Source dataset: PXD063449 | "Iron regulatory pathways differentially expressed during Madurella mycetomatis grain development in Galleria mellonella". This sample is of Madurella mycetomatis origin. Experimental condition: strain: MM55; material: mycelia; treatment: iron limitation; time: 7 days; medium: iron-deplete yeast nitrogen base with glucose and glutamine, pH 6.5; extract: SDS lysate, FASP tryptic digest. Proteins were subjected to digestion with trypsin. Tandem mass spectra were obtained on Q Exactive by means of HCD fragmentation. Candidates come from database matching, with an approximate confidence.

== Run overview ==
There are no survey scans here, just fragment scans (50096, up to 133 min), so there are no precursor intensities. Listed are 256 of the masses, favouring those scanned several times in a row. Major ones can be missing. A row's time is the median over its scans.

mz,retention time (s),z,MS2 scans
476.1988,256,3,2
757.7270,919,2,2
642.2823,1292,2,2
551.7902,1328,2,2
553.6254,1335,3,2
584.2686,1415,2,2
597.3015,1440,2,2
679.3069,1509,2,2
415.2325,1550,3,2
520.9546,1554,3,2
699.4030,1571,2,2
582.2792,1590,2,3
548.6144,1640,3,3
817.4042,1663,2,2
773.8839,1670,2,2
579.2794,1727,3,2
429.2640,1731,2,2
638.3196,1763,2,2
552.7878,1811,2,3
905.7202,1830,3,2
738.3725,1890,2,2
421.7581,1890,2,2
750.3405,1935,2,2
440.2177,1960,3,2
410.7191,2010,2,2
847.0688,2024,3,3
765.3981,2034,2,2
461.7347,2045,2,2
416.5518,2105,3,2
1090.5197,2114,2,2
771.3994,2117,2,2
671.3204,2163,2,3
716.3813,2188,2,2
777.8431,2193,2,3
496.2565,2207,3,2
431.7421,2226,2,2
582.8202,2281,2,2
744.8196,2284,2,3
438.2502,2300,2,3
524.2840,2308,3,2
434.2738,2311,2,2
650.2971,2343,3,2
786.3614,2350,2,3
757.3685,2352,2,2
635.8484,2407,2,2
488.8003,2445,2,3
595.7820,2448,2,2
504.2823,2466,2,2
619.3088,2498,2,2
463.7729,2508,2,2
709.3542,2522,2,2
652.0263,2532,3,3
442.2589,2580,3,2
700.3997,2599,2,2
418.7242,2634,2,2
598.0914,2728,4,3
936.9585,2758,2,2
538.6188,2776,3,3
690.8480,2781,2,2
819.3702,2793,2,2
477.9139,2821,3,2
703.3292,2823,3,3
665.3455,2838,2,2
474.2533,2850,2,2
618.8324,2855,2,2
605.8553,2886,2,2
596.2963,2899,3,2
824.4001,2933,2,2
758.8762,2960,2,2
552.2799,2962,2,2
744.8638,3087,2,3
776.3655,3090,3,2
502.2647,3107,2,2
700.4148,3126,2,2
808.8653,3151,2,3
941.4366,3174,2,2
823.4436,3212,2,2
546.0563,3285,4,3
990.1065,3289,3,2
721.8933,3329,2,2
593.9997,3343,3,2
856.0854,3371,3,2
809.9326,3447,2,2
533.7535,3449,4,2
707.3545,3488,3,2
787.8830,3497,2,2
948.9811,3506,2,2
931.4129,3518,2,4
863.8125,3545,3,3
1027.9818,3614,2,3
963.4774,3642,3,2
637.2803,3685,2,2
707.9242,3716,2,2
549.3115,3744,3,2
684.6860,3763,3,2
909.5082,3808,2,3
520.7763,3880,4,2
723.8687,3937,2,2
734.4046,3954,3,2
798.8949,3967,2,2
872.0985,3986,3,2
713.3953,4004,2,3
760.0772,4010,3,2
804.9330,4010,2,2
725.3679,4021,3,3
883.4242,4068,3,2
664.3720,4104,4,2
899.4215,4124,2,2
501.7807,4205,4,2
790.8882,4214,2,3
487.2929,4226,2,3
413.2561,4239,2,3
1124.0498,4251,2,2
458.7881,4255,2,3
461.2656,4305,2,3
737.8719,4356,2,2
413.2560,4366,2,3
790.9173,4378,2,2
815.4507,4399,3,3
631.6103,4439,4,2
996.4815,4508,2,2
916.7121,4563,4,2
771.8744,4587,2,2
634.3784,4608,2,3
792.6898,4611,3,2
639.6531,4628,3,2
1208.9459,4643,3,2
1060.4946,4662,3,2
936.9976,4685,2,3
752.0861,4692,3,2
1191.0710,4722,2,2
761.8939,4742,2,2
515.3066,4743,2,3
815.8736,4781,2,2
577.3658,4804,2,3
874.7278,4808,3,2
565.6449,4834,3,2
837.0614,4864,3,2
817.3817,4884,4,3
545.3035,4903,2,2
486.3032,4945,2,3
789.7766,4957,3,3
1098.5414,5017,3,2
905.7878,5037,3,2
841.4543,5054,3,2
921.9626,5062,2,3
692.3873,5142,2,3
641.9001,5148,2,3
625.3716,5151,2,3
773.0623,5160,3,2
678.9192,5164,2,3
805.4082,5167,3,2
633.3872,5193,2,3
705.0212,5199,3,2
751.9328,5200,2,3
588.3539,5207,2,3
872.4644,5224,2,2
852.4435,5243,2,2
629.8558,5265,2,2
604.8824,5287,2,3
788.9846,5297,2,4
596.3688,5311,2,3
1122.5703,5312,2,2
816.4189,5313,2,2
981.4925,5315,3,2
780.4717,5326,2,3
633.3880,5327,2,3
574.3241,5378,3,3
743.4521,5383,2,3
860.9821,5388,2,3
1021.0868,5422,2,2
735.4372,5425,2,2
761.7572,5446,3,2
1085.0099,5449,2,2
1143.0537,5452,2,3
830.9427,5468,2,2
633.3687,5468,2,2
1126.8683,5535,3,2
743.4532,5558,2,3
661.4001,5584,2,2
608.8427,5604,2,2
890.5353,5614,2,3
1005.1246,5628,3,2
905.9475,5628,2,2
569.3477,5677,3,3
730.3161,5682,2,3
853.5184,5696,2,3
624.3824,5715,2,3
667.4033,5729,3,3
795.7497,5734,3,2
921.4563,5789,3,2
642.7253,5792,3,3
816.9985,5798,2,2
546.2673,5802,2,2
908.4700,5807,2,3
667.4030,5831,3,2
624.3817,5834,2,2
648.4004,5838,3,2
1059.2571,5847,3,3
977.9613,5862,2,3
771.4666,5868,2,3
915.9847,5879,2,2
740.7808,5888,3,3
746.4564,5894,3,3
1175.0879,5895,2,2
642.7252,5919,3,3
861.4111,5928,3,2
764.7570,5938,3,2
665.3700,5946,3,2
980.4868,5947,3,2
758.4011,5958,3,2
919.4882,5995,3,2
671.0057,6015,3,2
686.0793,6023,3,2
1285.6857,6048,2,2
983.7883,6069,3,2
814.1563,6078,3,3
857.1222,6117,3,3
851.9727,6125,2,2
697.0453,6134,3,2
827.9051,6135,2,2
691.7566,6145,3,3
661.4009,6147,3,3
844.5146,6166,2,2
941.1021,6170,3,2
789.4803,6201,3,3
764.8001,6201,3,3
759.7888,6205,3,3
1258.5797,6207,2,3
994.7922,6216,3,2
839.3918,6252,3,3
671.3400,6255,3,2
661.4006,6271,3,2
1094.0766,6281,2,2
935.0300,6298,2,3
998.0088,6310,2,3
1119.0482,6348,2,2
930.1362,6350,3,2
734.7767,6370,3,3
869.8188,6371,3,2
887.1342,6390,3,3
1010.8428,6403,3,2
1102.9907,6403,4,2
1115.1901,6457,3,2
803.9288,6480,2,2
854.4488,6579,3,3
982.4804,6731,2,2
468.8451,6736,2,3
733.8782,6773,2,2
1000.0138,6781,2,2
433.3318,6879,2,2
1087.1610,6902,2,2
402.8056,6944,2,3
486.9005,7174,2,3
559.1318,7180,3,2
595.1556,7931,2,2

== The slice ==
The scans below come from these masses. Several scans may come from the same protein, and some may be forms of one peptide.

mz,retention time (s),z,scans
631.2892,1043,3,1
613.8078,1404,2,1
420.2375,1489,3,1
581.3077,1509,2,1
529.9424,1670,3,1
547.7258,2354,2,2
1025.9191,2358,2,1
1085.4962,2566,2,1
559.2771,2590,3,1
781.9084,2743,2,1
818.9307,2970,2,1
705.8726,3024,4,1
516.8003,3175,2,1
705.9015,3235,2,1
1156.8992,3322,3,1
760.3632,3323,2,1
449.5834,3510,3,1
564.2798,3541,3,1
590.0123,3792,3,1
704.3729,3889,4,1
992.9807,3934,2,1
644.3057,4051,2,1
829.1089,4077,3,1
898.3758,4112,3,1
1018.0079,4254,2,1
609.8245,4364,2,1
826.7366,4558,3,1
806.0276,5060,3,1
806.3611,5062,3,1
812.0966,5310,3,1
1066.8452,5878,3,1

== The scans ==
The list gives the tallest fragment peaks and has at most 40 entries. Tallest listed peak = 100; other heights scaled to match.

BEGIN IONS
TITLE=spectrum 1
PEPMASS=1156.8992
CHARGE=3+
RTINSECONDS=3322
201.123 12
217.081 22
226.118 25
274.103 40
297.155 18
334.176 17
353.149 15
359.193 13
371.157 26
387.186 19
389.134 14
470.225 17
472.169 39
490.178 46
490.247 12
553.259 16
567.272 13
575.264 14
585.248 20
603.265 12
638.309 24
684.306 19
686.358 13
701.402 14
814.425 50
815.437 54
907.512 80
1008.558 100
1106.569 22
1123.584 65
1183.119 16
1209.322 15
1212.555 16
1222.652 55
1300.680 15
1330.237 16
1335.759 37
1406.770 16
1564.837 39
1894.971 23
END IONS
Fragment annotation:
- y8, 907.512
- y9, 1008.558
- y10, 1123.584
- y11, 1222.652
- y13, 1406.770
- y15, 1564.837
- y18, 1894.971
- b2, 217.081
- b5, 490.178
- b6, 603.265
- y10-NH3, 1106.569
- b5-H2O, 472.169
- b6-H2O, 585.248
- a6, 575.264
- internal-VT, 201.123
- internal-APG, 226.118
- internal-DTG, 274.103
- internal-SDAP, 371.157
- internal-TGDI, 387.186
- internal-PGSEV, 470.225
Proposed sequence: TDTGDIVESDAPGSEVTTQGTALVDTPSGQHLIR with an M+1 precursor (0.90)

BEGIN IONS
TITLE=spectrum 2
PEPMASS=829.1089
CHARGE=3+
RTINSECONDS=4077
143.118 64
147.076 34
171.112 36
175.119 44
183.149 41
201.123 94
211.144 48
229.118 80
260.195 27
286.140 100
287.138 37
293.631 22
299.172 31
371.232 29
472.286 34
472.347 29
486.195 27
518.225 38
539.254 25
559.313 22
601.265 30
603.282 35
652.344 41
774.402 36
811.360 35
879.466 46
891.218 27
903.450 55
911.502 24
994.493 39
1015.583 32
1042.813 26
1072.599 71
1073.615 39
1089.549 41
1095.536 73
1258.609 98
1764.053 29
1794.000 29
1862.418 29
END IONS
Fragment annotation:
- y2, 260.195
- y4, 472.347
- y9, 1015.583
- y10, 1072.599
- b2, 171.112
- b3, 299.172
- y8-NH3, 911.502
- a2, 143.118
Proposed sequence: GIQADESTGQVTIIGSNNDIVILK (0.90)

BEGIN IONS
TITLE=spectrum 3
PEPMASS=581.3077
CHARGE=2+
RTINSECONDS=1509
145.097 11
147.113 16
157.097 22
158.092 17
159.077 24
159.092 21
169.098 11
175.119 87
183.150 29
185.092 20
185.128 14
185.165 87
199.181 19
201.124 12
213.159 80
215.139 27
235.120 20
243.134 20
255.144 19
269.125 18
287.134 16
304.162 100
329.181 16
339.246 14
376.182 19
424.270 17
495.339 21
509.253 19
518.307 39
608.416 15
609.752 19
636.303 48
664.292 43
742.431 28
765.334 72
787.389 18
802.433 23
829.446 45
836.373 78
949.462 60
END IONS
Fragment annotation:
- y1, 175.119
- y2, 304.162
- y6, 664.292
- y7, 765.334
- y8, 836.373
- y9, 949.462
- b2, 213.159
- y1-NH3, 158.092
- y2-NH3, 287.134
- a2, 185.165
- internal-TG, 159.077
- internal-LA, 185.128
Proposed sequence: VLLATGSTDER (0.99)

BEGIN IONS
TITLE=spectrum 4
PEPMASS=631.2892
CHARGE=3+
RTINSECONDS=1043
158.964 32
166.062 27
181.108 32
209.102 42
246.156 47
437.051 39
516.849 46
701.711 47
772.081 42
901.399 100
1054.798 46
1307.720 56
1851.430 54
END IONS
Fragment annotation:
- y2, 246.156
- y9, 901.399
- b2, 209.102
- a2, 181.108
Proposed sequence: AHPPSDGSNKPGADAEDAR (0.60)

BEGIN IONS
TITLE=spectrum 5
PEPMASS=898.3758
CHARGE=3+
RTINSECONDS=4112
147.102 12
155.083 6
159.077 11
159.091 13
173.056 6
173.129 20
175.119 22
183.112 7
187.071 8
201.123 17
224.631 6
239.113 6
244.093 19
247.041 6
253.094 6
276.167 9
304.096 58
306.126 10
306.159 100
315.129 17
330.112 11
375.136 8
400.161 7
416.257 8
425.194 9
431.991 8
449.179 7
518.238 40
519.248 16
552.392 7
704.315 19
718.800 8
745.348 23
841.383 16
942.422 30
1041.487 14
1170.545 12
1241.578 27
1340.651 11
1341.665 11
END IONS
Fragment annotation:
- y1, 175.119
- y2, 306.159
- y4, 518.238
- y5, 704.315
- y6, 841.383
- y7, 942.422
- y8, 1041.487
- y9, 1170.545
- y10, 1241.578
- y11, 1340.651
- b3, 304.096
- b4, 375.136
- internal-DA-CO, 159.077
- internal-GD, 173.056
- internal-VT-CO, 173.129
- internal-VT-H2O, 183.112
- internal-DA, 187.071
- internal-VT, 201.123
- internal-TH, 239.113
- internal-DQ, 244.093
- internal-ADQ, 315.129
- internal-THW, 425.194
- imm. W, 159.091
- y11 isotope, 1341.665
Proposed sequence: MGDAADGSDSMADQVAEVTHWPDMR with an M+1 precursor (0.99)

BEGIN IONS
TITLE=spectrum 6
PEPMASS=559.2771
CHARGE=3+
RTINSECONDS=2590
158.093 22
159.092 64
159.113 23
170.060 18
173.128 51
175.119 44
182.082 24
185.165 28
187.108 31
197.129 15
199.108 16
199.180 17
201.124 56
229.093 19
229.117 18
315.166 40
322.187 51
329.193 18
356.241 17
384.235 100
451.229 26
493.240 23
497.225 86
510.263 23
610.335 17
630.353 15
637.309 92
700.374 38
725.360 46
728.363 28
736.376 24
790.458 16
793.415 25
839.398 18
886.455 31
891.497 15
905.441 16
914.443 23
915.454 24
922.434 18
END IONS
Fragment annotation:
- y1, 175.119
- y2, 322.187
- y3, 451.229
- y4, 637.309
- y5, 736.376
- b3, 384.235
- b5, 610.335
- b6, 725.360
- b8, 839.398
- y1-NH3, 158.093
- b9-H2O, 922.434
- a3, 356.241
- internal-TV-CO, 173.128
- internal-TV, 201.124
- internal-GGTV, 315.166
- imm. W, 159.092
Proposed sequence: RLNPEDGGTVWEFR (0.99)

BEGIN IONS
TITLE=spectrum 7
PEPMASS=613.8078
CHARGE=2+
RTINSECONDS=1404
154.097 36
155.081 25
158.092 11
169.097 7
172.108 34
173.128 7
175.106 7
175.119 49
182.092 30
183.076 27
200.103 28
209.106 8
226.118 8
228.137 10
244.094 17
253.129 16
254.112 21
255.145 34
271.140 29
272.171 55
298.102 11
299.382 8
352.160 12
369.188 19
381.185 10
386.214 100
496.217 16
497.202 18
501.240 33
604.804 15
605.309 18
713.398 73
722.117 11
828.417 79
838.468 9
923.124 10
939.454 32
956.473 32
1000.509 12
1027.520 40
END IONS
Fragment annotation:
- y1, 175.119
- y2, 272.171
- y3, 386.214
- y4, 501.240
- y6, 713.398
- y7, 828.417
- y8, 956.473
- y9, 1027.520
- b2, 200.103
- b3, 271.140
- y1-NH3, 158.092
- y2-NH3, 255.145
- y3-NH3, 369.188
- y8-NH3, 939.454
- b2-H2O, 182.092
- b2-NH3, 183.076
- b3-H2O, 253.129
- b3-NH3, 254.112
- b4-H2O, 381.185
- b5-H2O, 496.217
- b5-NH3, 497.202
- a2, 172.108
- prec-H2O 2+, 604.804
- internal-QD, 244.094
- prec-H2O 2+ isotope, 605.309
Proposed sequence: QAAQDVLDNPR (0.99)

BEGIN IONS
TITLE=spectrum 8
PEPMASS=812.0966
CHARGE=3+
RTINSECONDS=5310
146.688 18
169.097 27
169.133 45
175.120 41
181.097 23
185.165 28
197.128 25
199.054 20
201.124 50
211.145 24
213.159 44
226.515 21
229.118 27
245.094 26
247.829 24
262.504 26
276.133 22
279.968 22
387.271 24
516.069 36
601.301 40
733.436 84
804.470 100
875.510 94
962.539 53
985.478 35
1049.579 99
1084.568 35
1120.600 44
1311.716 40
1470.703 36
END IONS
Fragment annotation:
- y1, 175.120
- y3, 387.271
- y7, 733.436
- y8, 804.470
- y9, 875.510
- y10, 962.539
- y11, 1049.579
- y12, 1120.600
- b2, 213.159
- b9-NH3, 985.478
- a2, 185.165
- internal-AGF, 276.133
Proposed sequence: LVSENNFPTAAGLASSAAGFAALVR (0.90)

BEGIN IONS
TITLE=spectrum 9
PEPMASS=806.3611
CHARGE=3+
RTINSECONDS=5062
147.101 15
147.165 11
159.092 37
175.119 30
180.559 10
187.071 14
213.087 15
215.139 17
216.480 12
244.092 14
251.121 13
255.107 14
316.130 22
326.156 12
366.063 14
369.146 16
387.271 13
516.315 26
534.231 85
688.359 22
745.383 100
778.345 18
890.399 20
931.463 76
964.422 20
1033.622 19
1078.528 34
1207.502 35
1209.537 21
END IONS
Fragment annotation:
- y1, 175.119
- y3, 387.271
- y4, 516.315
- y6, 688.359
- y7, 745.383
- y8, 931.463
- y9, 1078.528
- b4, 534.231
- b6, 778.345
- b8, 964.422
- b11, 1207.502
- b2-NH3, 255.107
- internal-GE, 187.071
- internal-DP, 213.087
- internal-GEG, 244.092
- imm. W, 159.092
Proposed sequence: DRFDPFGEGGEMFWGGDEVLR with an M+1 precursor (0.99)

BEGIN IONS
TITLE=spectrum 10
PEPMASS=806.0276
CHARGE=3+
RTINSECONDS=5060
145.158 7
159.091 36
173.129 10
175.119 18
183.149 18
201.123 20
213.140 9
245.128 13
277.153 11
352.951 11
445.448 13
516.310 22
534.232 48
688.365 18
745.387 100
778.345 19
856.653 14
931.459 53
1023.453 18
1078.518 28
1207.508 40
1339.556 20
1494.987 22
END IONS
Fragment annotation:
- y1, 175.119
- y4, 516.310
- y6, 688.365
- y7, 745.387
- y8, 931.459
- y9, 1078.518
- b4, 534.232
- b6, 778.345
- b11, 1207.508
- internal-PF, 245.128
- imm. W, 159.091
Proposed sequence: DRFDPFGEGGEMFWGGDEVLR (0.90)

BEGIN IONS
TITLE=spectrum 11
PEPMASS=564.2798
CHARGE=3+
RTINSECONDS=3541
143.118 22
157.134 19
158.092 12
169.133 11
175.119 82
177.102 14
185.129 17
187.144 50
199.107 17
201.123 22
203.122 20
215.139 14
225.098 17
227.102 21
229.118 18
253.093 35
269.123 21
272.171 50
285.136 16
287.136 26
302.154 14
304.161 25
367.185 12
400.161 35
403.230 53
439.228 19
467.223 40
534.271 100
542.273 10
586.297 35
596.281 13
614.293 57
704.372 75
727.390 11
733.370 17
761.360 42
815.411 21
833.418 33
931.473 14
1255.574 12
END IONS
Fragment annotation:
- y1, 175.119
- y2, 304.161
- y3, 403.230
- y4, 534.271
- y6, 704.372
- y7, 833.418
- b2, 215.139
- b4, 467.223
- b5, 614.293
- b6, 761.360
- y1-NH3, 158.092
- y2-NH3, 287.136
- y7-H2O, 815.411
- b5-H2O, 596.281
- a2, 187.144
- a4, 439.228
- a5, 586.297
- a6, 733.370
- internal-PE-CO, 199.107
- internal-ID-CO, 201.123
- internal-DH-CO, 225.098
- internal-PE, 227.102
- internal-ID, 229.118
- internal-DH, 253.093
- internal-HF, 285.136
- internal-GIM, 302.154
- internal-DHF, 400.161
Proposed sequence: TIDHFFPEGIMVER (0.99)

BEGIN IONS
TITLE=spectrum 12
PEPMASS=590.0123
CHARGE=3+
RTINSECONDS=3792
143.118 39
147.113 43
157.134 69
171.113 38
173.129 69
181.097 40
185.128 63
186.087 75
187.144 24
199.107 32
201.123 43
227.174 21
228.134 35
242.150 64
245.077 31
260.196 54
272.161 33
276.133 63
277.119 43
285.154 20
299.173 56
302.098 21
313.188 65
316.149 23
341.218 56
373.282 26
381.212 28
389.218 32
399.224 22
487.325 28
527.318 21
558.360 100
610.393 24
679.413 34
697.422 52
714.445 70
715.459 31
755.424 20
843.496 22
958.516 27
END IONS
Fragment annotation:
- y1, 147.113
- y2, 260.196
- y3, 373.282
- y3 2+, 187.144
- y4, 487.325
- y5, 558.360
- y7, 714.445
- y8, 843.496
- y9, 958.516
- b2, 171.113
- b6, 610.393
- b7, 697.422
- b7-H2O, 679.413
- a2, 143.118
- internal-GVA, 228.134
- internal-VAN, 285.154
- internal-ANL, 299.173
- internal-DEG, 302.098
- internal-SLD, 316.149
- internal-NLL, 341.218
- internal-PTLS, 399.224
Proposed sequence: GLKPTLSLDEGVANLLK (0.99)

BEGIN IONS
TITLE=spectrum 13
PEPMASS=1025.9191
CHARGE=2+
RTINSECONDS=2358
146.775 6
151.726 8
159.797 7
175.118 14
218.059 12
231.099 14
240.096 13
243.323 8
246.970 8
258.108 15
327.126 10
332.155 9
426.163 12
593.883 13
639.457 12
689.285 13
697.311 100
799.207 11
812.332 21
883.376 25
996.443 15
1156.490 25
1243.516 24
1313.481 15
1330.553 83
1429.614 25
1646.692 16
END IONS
Fragment annotation:
- y1, 175.118
- y6, 697.311
- y7, 812.332
- y8, 883.376
- y9, 996.443
- y10, 1156.490
- y11, 1243.516
- y12, 1330.553
- y13, 1429.614
- y15, 1646.692
- b3-H2O, 258.108
- internal-GC[Carbamidomethyl], 218.059
- internal-TE, 231.099
Proposed sequence: SSTEGC[Carbamidomethyl]VSSC[Carbamidomethyl]LADGTC[Carbamidomethyl]GFR (0.99)

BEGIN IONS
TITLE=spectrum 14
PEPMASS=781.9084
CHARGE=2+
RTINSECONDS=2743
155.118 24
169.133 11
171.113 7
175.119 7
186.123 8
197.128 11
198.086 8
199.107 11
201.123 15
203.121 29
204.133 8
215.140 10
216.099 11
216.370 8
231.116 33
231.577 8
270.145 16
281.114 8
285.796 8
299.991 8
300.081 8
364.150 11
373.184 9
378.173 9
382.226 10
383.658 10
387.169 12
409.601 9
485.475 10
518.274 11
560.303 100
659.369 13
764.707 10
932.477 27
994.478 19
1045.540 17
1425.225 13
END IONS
Fragment annotation:
- y2, 204.133
- y6, 560.303
- y7, 659.369
- y10, 932.477
- y11, 1045.540
- b2, 231.116
- y2-H2O, 186.123
- b4-H2O, 387.169
- a2, 203.121
- internal-VP-CO, 169.133
- internal-LG, 171.113
- internal-VP, 197.128
- internal-SI, 201.123
Proposed sequence: VMSSILGTDVPSTAGK (0.90)

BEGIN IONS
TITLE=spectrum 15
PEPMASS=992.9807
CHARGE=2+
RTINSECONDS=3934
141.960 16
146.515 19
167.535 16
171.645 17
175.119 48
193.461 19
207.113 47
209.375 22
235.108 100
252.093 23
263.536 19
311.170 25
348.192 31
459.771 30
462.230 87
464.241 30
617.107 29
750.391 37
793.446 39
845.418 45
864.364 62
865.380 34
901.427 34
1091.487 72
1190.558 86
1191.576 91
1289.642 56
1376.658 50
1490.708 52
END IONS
Fragment annotation:
- y1, 175.119
- y4, 462.230
- y8, 864.364
- y10, 1091.487
- y11, 1190.558
- y12, 1289.642
- y13, 1376.658
- y14, 1490.708
- b2, 235.108
- b3, 348.192
- a2, 207.113
Proposed sequence: AYLFNSVVNIETGDASER (0.99)

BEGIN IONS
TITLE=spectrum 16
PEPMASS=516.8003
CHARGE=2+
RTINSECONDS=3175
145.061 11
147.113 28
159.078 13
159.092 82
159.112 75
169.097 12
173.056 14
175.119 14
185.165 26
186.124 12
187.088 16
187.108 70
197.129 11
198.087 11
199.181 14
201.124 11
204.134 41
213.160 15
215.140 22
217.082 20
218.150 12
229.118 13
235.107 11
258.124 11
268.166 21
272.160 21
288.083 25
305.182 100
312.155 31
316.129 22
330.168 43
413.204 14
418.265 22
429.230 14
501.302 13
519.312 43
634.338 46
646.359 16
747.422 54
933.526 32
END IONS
Fragment annotation:
- y1, 147.113
- y2, 204.134
- y3, 305.182
- y4, 418.265
- y5, 519.312
- y6, 634.338
- y7, 747.422
- y9, 933.526
- b2, 187.108
- y2-H2O, 186.124
- y5-H2O, 501.302
- b2-H2O, 169.097
- b3-H2O, 268.166
- a2, 159.112
- internal-TG, 159.078
- internal-VL-CO, 185.165
- internal-TL-H2O, 197.129
- internal-LD-CO, 201.124
- internal-VL, 213.160
- internal-TL, 215.140
- internal-DT, 217.082
- internal-LD, 229.118
- internal-LTG, 272.160
- internal-LDT-H2O, 312.155
- internal-LDT, 330.168
- internal-VLDT, 429.230
Proposed sequence: VSVLDTLTGK (0.99)

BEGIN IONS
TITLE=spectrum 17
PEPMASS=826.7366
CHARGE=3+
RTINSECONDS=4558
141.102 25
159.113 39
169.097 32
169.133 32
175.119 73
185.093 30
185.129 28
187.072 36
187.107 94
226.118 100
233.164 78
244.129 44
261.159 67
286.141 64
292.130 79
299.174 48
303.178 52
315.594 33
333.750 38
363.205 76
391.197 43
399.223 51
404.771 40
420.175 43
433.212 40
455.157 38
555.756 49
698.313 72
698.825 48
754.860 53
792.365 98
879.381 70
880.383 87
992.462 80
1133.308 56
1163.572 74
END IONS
Fragment annotation: no ion series assigned
Proposed sequence: unknown

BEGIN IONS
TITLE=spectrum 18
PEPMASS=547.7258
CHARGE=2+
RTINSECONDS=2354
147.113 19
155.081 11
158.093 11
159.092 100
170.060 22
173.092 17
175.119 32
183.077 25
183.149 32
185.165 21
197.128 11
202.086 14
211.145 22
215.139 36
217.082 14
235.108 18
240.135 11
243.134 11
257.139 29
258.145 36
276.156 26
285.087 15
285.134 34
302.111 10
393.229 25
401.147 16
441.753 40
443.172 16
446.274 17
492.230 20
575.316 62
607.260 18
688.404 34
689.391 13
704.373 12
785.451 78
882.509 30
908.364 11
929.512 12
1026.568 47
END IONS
Fragment annotation:
- y1, 147.113
- y2, 276.156
- y4, 492.230
- y5, 607.260
- y7, 908.364
- b2, 302.111
- y2-H2O, 258.145
- imm. W, 159.092
Proposed sequence: WDWDTDEK (0.99)

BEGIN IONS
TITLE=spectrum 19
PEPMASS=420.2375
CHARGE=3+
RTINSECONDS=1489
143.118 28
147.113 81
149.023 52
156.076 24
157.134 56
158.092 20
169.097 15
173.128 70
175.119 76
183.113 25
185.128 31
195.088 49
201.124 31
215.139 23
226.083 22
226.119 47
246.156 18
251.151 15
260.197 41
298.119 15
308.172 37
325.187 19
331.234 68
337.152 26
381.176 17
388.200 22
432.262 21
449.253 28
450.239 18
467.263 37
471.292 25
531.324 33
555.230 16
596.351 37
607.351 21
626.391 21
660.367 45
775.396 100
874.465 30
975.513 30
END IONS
Fragment annotation:
- y1, 175.119
- y3, 432.262
- y4, 531.324
- y5, 660.367
- y6, 775.396
- y6 2+, 388.200
- y7, 874.465
- y8, 975.513
- b2, 185.128
- y1-NH3, 158.092
- a2, 157.134
Proposed sequence: LAVTVDEVKER (0.99)

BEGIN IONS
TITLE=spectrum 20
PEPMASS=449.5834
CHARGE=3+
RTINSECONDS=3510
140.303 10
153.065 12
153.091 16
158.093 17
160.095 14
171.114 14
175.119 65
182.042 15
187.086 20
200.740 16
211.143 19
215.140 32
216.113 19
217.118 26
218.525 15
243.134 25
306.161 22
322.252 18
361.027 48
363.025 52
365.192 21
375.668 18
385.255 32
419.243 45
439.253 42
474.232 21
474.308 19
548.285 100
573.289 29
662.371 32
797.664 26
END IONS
Fragment annotation:
- y1, 175.119
- y2, 306.161
- y3, 419.243
- y4, 548.285
- b5, 573.289
- y1-NH3, 158.093
Proposed sequence: KTVDEILELMR (0.95)

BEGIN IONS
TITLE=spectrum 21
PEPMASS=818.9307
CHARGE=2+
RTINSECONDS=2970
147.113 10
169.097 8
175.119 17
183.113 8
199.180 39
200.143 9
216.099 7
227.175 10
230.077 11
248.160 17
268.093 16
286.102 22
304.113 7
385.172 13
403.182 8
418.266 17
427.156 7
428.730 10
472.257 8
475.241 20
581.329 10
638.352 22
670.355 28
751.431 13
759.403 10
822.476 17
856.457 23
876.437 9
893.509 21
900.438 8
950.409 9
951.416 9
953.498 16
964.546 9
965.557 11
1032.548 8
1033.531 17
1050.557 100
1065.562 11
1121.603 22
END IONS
Fragment annotation:
- y1, 175.119
- y7, 759.403
- y8, 856.457
- y8 2+, 428.730
- y9, 953.498
- y10, 1050.557
- y11, 1121.603
- b3, 304.113
- b4, 403.182
- y10-H2O, 1032.548
- y10-NH3, 1033.531
- b3-H2O, 286.102
- b4-H2O, 385.172
- internal-AP, 169.097
Proposed sequence: DSTVLAPPPPITTGDR (0.99)

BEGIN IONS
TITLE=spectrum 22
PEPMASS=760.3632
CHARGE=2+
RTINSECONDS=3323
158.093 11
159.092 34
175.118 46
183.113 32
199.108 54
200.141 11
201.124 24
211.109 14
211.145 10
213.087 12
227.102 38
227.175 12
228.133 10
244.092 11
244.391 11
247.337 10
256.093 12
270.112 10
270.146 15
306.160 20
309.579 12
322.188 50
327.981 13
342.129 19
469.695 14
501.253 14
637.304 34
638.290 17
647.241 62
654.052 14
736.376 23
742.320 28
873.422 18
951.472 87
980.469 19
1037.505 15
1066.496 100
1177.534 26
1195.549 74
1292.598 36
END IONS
Relative to scan 6, this peptide measures about 156.10 Da lighter. The peaks in common include that scan's y1, y2, y4 and y5. Shifted by that mass: that scan's b3 to 228.133 (b2 here).
Fragment annotation:
- y1, 175.118
- y2, 322.188
- y4, 637.304
- y5, 736.376
- y8, 951.472
- y9, 1066.496
- y10, 1195.549
- y11, 1292.598
- b2, 228.133
- y1-NH3, 158.093
- y10-H2O, 1177.534
- y11-NH3 2+, 638.290
- b2-NH3, 211.109
- a2, 200.141
- internal-TV-H2O, 183.113
- internal-PE-CO, 199.108
- internal-TV, 201.124
- internal-PE, 227.102
- internal-PED, 342.129
- imm. W, 159.092
Proposed sequence: LNPEDGGTVWEFR (0.99)

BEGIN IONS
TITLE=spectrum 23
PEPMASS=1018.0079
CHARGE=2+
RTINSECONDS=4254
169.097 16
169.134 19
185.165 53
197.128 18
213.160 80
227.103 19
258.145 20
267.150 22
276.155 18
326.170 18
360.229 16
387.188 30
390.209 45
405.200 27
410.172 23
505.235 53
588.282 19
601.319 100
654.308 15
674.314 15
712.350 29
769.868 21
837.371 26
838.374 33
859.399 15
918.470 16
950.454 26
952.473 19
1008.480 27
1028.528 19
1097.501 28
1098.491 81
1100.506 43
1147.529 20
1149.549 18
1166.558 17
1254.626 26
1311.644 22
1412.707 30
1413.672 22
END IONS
Fragment annotation:
- y2, 276.155
- y3, 405.200
- y5, 601.319
- y9, 1028.528
- y11, 1254.626
- y12, 1311.644
- y13, 1412.707
- b2, 213.160
- b3, 360.229
- y2-H2O, 258.145
- y3-H2O, 387.188
- y6-NH3, 712.350
- a2, 185.165
- internal-PV-CO, 169.134
- internal-PV, 197.128
- internal-PE, 227.103
- internal-PVE, 326.170
- internal-FFD, 410.172
- internal-PEGLEQ, 654.308
Proposed sequence: VLFFDTGPEGLEQPVEEK with an M+1 precursor (0.99)

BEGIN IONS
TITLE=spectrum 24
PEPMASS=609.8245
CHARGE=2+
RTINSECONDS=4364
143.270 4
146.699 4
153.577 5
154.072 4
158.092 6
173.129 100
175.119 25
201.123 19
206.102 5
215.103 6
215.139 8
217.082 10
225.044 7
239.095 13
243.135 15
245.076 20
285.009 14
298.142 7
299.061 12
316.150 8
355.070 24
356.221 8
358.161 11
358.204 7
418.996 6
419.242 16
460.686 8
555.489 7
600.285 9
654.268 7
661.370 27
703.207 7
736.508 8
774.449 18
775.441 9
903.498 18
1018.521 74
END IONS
Fragment annotation:
- y1, 175.119
- y3, 419.242
- y5, 661.370
- y6, 774.449
- y7, 903.498
- y8, 1018.521
- b2, 201.123
- b3, 316.150
- y1-NH3, 158.092
- b3-H2O, 298.142
- a2, 173.129
- internal-VD, 215.103
- internal-EI-CO, 215.139
- internal-DE-CO, 217.082
- internal-EI, 243.135
- internal-DE, 245.076
- internal-EIL, 356.221
- internal-DEI, 358.161
Proposed sequence: TVDEILELMR (0.99)

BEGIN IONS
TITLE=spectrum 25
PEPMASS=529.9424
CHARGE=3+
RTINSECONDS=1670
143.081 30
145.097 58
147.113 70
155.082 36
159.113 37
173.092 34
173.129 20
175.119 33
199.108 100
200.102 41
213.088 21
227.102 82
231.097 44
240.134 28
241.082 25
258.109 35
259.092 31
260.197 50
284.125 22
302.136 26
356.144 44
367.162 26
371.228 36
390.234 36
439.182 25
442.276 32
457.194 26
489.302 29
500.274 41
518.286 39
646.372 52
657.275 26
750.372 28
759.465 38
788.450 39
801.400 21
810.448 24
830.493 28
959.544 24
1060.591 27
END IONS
Fragment annotation:
- y1, 147.113
- y2, 260.197
- y4, 518.286
- y5, 646.372
- y6, 759.465
- y7, 830.493
- y8, 959.544
- y9, 1060.591
- b2, 173.092
- y3-H2O, 371.228
- y4-H2O, 500.274
- y13-NH3 2+, 750.372
- b2-H2O, 155.082
- a2, 145.097
- internal-TEA-H2O, 284.125
- internal-TEA, 302.136
- internal-PEE, 356.144
- internal-TPEE, 457.194
- internal-PEETEA, 657.275
Proposed sequence: ATPEETEALKEELK (0.98)

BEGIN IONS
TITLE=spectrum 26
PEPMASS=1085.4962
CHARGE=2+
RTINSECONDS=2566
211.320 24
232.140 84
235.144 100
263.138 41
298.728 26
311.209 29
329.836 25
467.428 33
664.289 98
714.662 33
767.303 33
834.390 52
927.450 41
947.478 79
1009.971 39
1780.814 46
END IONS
Fragment annotation:
- y2, 232.140
- y8, 834.390
- y9, 947.478
- b2, 263.138
- b7, 664.289
- a2, 235.144
Proposed sequence: YVETGGGEDESVLAVSTEDGR (0.90)

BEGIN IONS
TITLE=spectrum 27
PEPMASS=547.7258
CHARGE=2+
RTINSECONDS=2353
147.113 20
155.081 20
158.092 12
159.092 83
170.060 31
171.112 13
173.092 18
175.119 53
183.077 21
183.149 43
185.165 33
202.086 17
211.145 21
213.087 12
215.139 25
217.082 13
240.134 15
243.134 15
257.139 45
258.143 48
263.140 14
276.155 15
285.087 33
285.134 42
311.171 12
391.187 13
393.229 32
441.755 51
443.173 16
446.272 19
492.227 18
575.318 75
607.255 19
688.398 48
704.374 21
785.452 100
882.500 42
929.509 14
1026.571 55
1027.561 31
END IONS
The same precursor as scan 18 and at about the same time. Recurring here: that scan's y1, y2, y4 and y5.
Fragment annotation:
- y1, 147.113
- y2, 276.155
- y3, 391.187
- y4, 492.227
- y5, 607.255
- y2-H2O, 258.143
- imm. W, 159.092
Proposed sequence: WDWDTDEK (0.99)

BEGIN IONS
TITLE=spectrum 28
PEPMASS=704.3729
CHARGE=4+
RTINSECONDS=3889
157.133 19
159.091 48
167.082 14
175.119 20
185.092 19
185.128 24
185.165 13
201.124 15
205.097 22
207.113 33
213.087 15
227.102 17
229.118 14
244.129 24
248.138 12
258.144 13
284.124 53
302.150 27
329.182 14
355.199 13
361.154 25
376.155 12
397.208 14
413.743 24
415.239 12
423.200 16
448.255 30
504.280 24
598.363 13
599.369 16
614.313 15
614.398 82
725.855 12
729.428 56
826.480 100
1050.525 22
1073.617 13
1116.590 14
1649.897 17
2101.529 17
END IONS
Fragment annotation:
- y1, 175.119
- y6, 614.398
- y7, 729.428
- y8, 826.480
- y8 2+, 413.743
- b2, 205.097
- internal-GEP, 284.124
Proposed sequence: FGEPADVLSLHTHSISPSLPDGAVLVR (0.60)

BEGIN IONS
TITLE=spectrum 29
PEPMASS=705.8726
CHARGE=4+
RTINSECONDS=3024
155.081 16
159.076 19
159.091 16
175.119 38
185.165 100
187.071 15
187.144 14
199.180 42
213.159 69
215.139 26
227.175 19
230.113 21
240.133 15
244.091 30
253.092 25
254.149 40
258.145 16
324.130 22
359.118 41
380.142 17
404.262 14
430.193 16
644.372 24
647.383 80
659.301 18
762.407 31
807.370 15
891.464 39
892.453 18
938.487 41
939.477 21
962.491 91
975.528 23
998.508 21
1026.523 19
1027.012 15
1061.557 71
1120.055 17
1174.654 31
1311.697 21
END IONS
Fragment annotation:
- y1, 175.119
- y3, 404.262
- y6, 647.383
- y7, 762.407
- y9, 962.491
- y10, 1061.557
- y11, 1174.654
- y12, 1311.697
- y19 2+, 1026.523
- b2, 213.159
- a2, 185.165
- internal-GP, 155.081
- internal-TG, 159.076
- internal-GE, 187.071
- internal-LT-CO, 187.144
- internal-IL-CO, 199.180
- internal-LT, 215.139
- internal-IL, 227.175
- internal-TGV-H2O, 240.133
- internal-GEG, 244.091
- internal-TGV, 258.145
Proposed sequence: VILTGVGEGPLNTEEHLVAEDGSVTKR (0.90)

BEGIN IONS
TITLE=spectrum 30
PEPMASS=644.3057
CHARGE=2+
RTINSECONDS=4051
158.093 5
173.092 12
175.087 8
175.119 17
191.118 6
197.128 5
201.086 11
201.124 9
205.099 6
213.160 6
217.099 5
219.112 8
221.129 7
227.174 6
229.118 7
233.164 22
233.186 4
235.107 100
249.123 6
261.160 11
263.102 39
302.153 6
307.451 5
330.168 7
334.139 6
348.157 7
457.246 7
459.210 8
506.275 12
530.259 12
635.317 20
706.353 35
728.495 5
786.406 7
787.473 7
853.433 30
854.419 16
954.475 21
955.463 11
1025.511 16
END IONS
Fragment annotation:
- y1, 175.119
- y4, 506.275
- y5, 635.317
- y6, 706.353
- y8, 954.475
- y9, 1025.511
- b2, 263.102
- b3, 334.139
- y1-NH3, 158.093
- a2, 235.107
- internal-AT, 173.092
- internal-FA-CO, 191.118
- internal-AE, 201.086
- internal-VT, 201.124
- internal-FA, 219.112
- internal-TF-CO, 221.129
- internal-EV, 229.118
- internal-TF, 249.123
- internal-EVT, 330.168
- internal-FAE, 348.157
Proposed sequence: DFATFAEVTMR (0.99)

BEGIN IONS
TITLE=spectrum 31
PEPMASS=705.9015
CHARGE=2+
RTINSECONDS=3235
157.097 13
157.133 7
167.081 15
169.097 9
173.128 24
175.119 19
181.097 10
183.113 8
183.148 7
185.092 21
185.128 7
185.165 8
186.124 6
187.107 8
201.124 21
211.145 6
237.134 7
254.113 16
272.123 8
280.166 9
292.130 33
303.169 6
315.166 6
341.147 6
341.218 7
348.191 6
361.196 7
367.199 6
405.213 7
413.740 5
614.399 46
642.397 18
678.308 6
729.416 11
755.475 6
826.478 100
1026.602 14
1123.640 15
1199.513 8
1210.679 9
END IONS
Fragment annotation:
- y1, 175.119
- y6, 614.399
- y8, 826.478
- y8 2+, 413.740
- y10, 1026.602
- y11, 1123.640
- y12, 1210.679
- b2, 201.124
- b2-H2O, 183.113
- b4-H2O, 367.199
- a2, 173.128
- internal-SP-CO, 157.097
- internal-SP-H2O, 167.081
- internal-LP-CO, 183.148
- internal-SP, 185.092
- internal-LP, 211.145
- internal-SPS-H2O, 254.113
- internal-SPS, 272.123
- internal-PDGA, 341.147
- internal-GAVL, 341.218
Proposed sequence: SISPSLPDGAVLVR (0.99)

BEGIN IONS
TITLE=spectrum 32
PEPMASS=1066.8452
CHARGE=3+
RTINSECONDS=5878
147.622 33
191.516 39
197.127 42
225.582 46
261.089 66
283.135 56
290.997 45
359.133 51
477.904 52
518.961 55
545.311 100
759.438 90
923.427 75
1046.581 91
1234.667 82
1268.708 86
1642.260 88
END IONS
Fragment annotation:
- y4, 545.311
- y6, 759.438
- y9, 1046.581
- y11, 1234.667
Proposed sequence: EVMELEDTDVGEFELLDSTSSLTLEQIR (0.60)

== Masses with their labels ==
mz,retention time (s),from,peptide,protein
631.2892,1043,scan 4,AHPPSDGSNKPGADAEDAR (uncertain),"Protein MAK11 (A0A175W8M1), if the peptide is right"
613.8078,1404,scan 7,QAAQDVLDNPR,GTPase-activating protein GYP7 (A0A175VV64)
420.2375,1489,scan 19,LAVTVDEVKER,GTPase-activating protein GYP7 (A0A175VV64)
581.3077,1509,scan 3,VLLATGSTDER,Protein MAK11 (A0A175W8M1)
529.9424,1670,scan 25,ATPEETEALKEELK,enoyl-[acyl-carrier-protein] reductase (A0A175WB97)
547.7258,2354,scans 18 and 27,WDWDTDEK,enoyl-[acyl-carrier-protein] reductase (A0A175WB97)
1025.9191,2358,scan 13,SSTEGC[Carbamidomethyl]VSSC[Carbamidomethyl]LADGTC[Carbamidomethyl]GFR,"Mannan endo-1,6-alpha-mannosidase (A0A175W671)"
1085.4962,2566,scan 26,YVETGGGEDESVLAVSTEDGR,Protein MAK11 (A0A175W8M1)
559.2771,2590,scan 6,RLNPEDGGTVWEFR,ER membrane protein complex subunit 1 (A0A175VYV5)
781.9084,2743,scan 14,VMSSILGTDVPSTAGK,ER membrane protein complex subunit 1 (A0A175VYV5)
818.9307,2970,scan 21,DSTVLAPPPPITTGDR,"Mannan endo-1,6-alpha-mannosidase (A0A175W671)"
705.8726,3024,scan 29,VILTGVGEGPLNTEEHLVAEDGSVTKR,Diphosphomevalonate decarboxylase (A0A175VSK8)
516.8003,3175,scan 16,VSVLDTLTGK,ER membrane protein complex subunit 1 (A0A175VYV5)
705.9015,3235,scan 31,SISPSLPDGAVLVR,enoyl-[acyl-carrier-protein] reductase (A0A175WB97)
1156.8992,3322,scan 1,TDTGDIVESDAPGSEVTTQGTALVDTPSGQHLIR with an M+1 precursor,ER membrane protein complex subunit 1 (A0A175VYV5)
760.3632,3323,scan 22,LNPEDGGTVWEFR,ER membrane protein complex subunit 1 (A0A175VYV5)
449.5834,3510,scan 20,KTVDEILELMR,enoyl-[acyl-carrier-protein] reductase (A0A175WB97)
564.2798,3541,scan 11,TIDHFFPEGIMVER,"Mannan endo-1,6-alpha-mannosidase (A0A175W671)"
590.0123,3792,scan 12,GLKPTLSLDEGVANLLK,Diphosphomevalonate decarboxylase (A0A175VSK8)
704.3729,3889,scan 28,FGEPADVLSLHTHSISPSLPDGAVLVR (uncertain),"enoyl-[acyl-carrier-protein] reductase (A0A175WB97), if the peptide is right"
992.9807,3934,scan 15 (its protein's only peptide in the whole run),AYLFNSVVNIETGDASER,Protein yippee-like (A0A175VYA9) (rests on one peptide)
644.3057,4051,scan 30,DFATFAEVTMR,Diphosphomevalonate decarboxylase (A0A175VSK8)
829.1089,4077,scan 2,GIQADESTGQVTIIGSNNDIVILK,ER membrane protein complex subunit 1 (A0A175VYV5)
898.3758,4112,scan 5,MGDAADGSDSMADQVAEVTHWPDMR with an M+1 precursor,Diphosphomevalonate decarboxylase (A0A175VSK8)
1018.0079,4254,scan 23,VLFFDTGPEGLEQPVEEK with an M+1 precursor,Protein MAK11 (A0A175W8M1)
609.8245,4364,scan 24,TVDEILELMR,enoyl-[acyl-carrier-protein] reductase (A0A175WB97)
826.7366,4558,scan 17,not assigned,-
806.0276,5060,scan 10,DRFDPFGEGGEMFWGGDEVLR,GTPase-activating protein GYP7 (A0A175VV64)
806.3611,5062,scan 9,DRFDPFGEGGEMFWGGDEVLR with an M+1 precursor,GTPase-activating protein GYP7 (A0A175VV64)
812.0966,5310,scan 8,LVSENNFPTAAGLASSAAGFAALVR,Diphosphomevalonate decarboxylase (A0A175VSK8)
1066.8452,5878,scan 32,EVMELEDTDVGEFELLDSTSSLTLEQIR (uncertain),"GTPase-activating protein GYP7 (A0A175VV64), if the peptide is right"

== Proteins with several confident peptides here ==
- Scans 1, 2, 6, 14, 16 and 22: 6 peptides of ER membrane protein complex subunit 1 (MMYC01_206508, A0A175VYV5). These scans cover residues 144-157, 190-199, 460-475 and 526-583 of its 951 residues.
- Scans 3, 23 and 26: 3 peptides of Protein MAK11 (MMYC01_203305, A0A175W8M1). These scans cover residues 126-136 and 350-388 of its 508 residues. Scan 4 may belong here too.
- Scans 5, 8, 12, 29 and 30: 5 peptides of Diphosphomevalonate decarboxylase (MMYC01_208713, A0A175VSK8). These scans cover residues 112-136, 175-199, 251-261, 347-363 and 369-395 of its 395 residues.
- Scans 7, 9, 10 and 19: 3 peptides of GTPase-activating protein GYP7 (MMYC01_209000, A0A175VV64). These scans cover residues 229-249, 349-359 and 457-467 of its 858 residues. Scan 32 may belong here too.
- Scans 11, 13 and 21: 3 peptides of Mannan endo-1,6-alpha-mannosidase (MMYC01_204185, A0A175W671). These scans cover residues 292-305, 350-368 and 425-440 of its 469 residues.
- Scans 18, 20, 24, 25, 27 and 31: 5 peptides of enoyl-[acyl-carrier-protein] reductase (MMYC01_202082, A0A175WB97). These scans cover residues 80-93, 267-280, 382-392 and 406-413 of its 438 residues. Scan 28 may belong here too.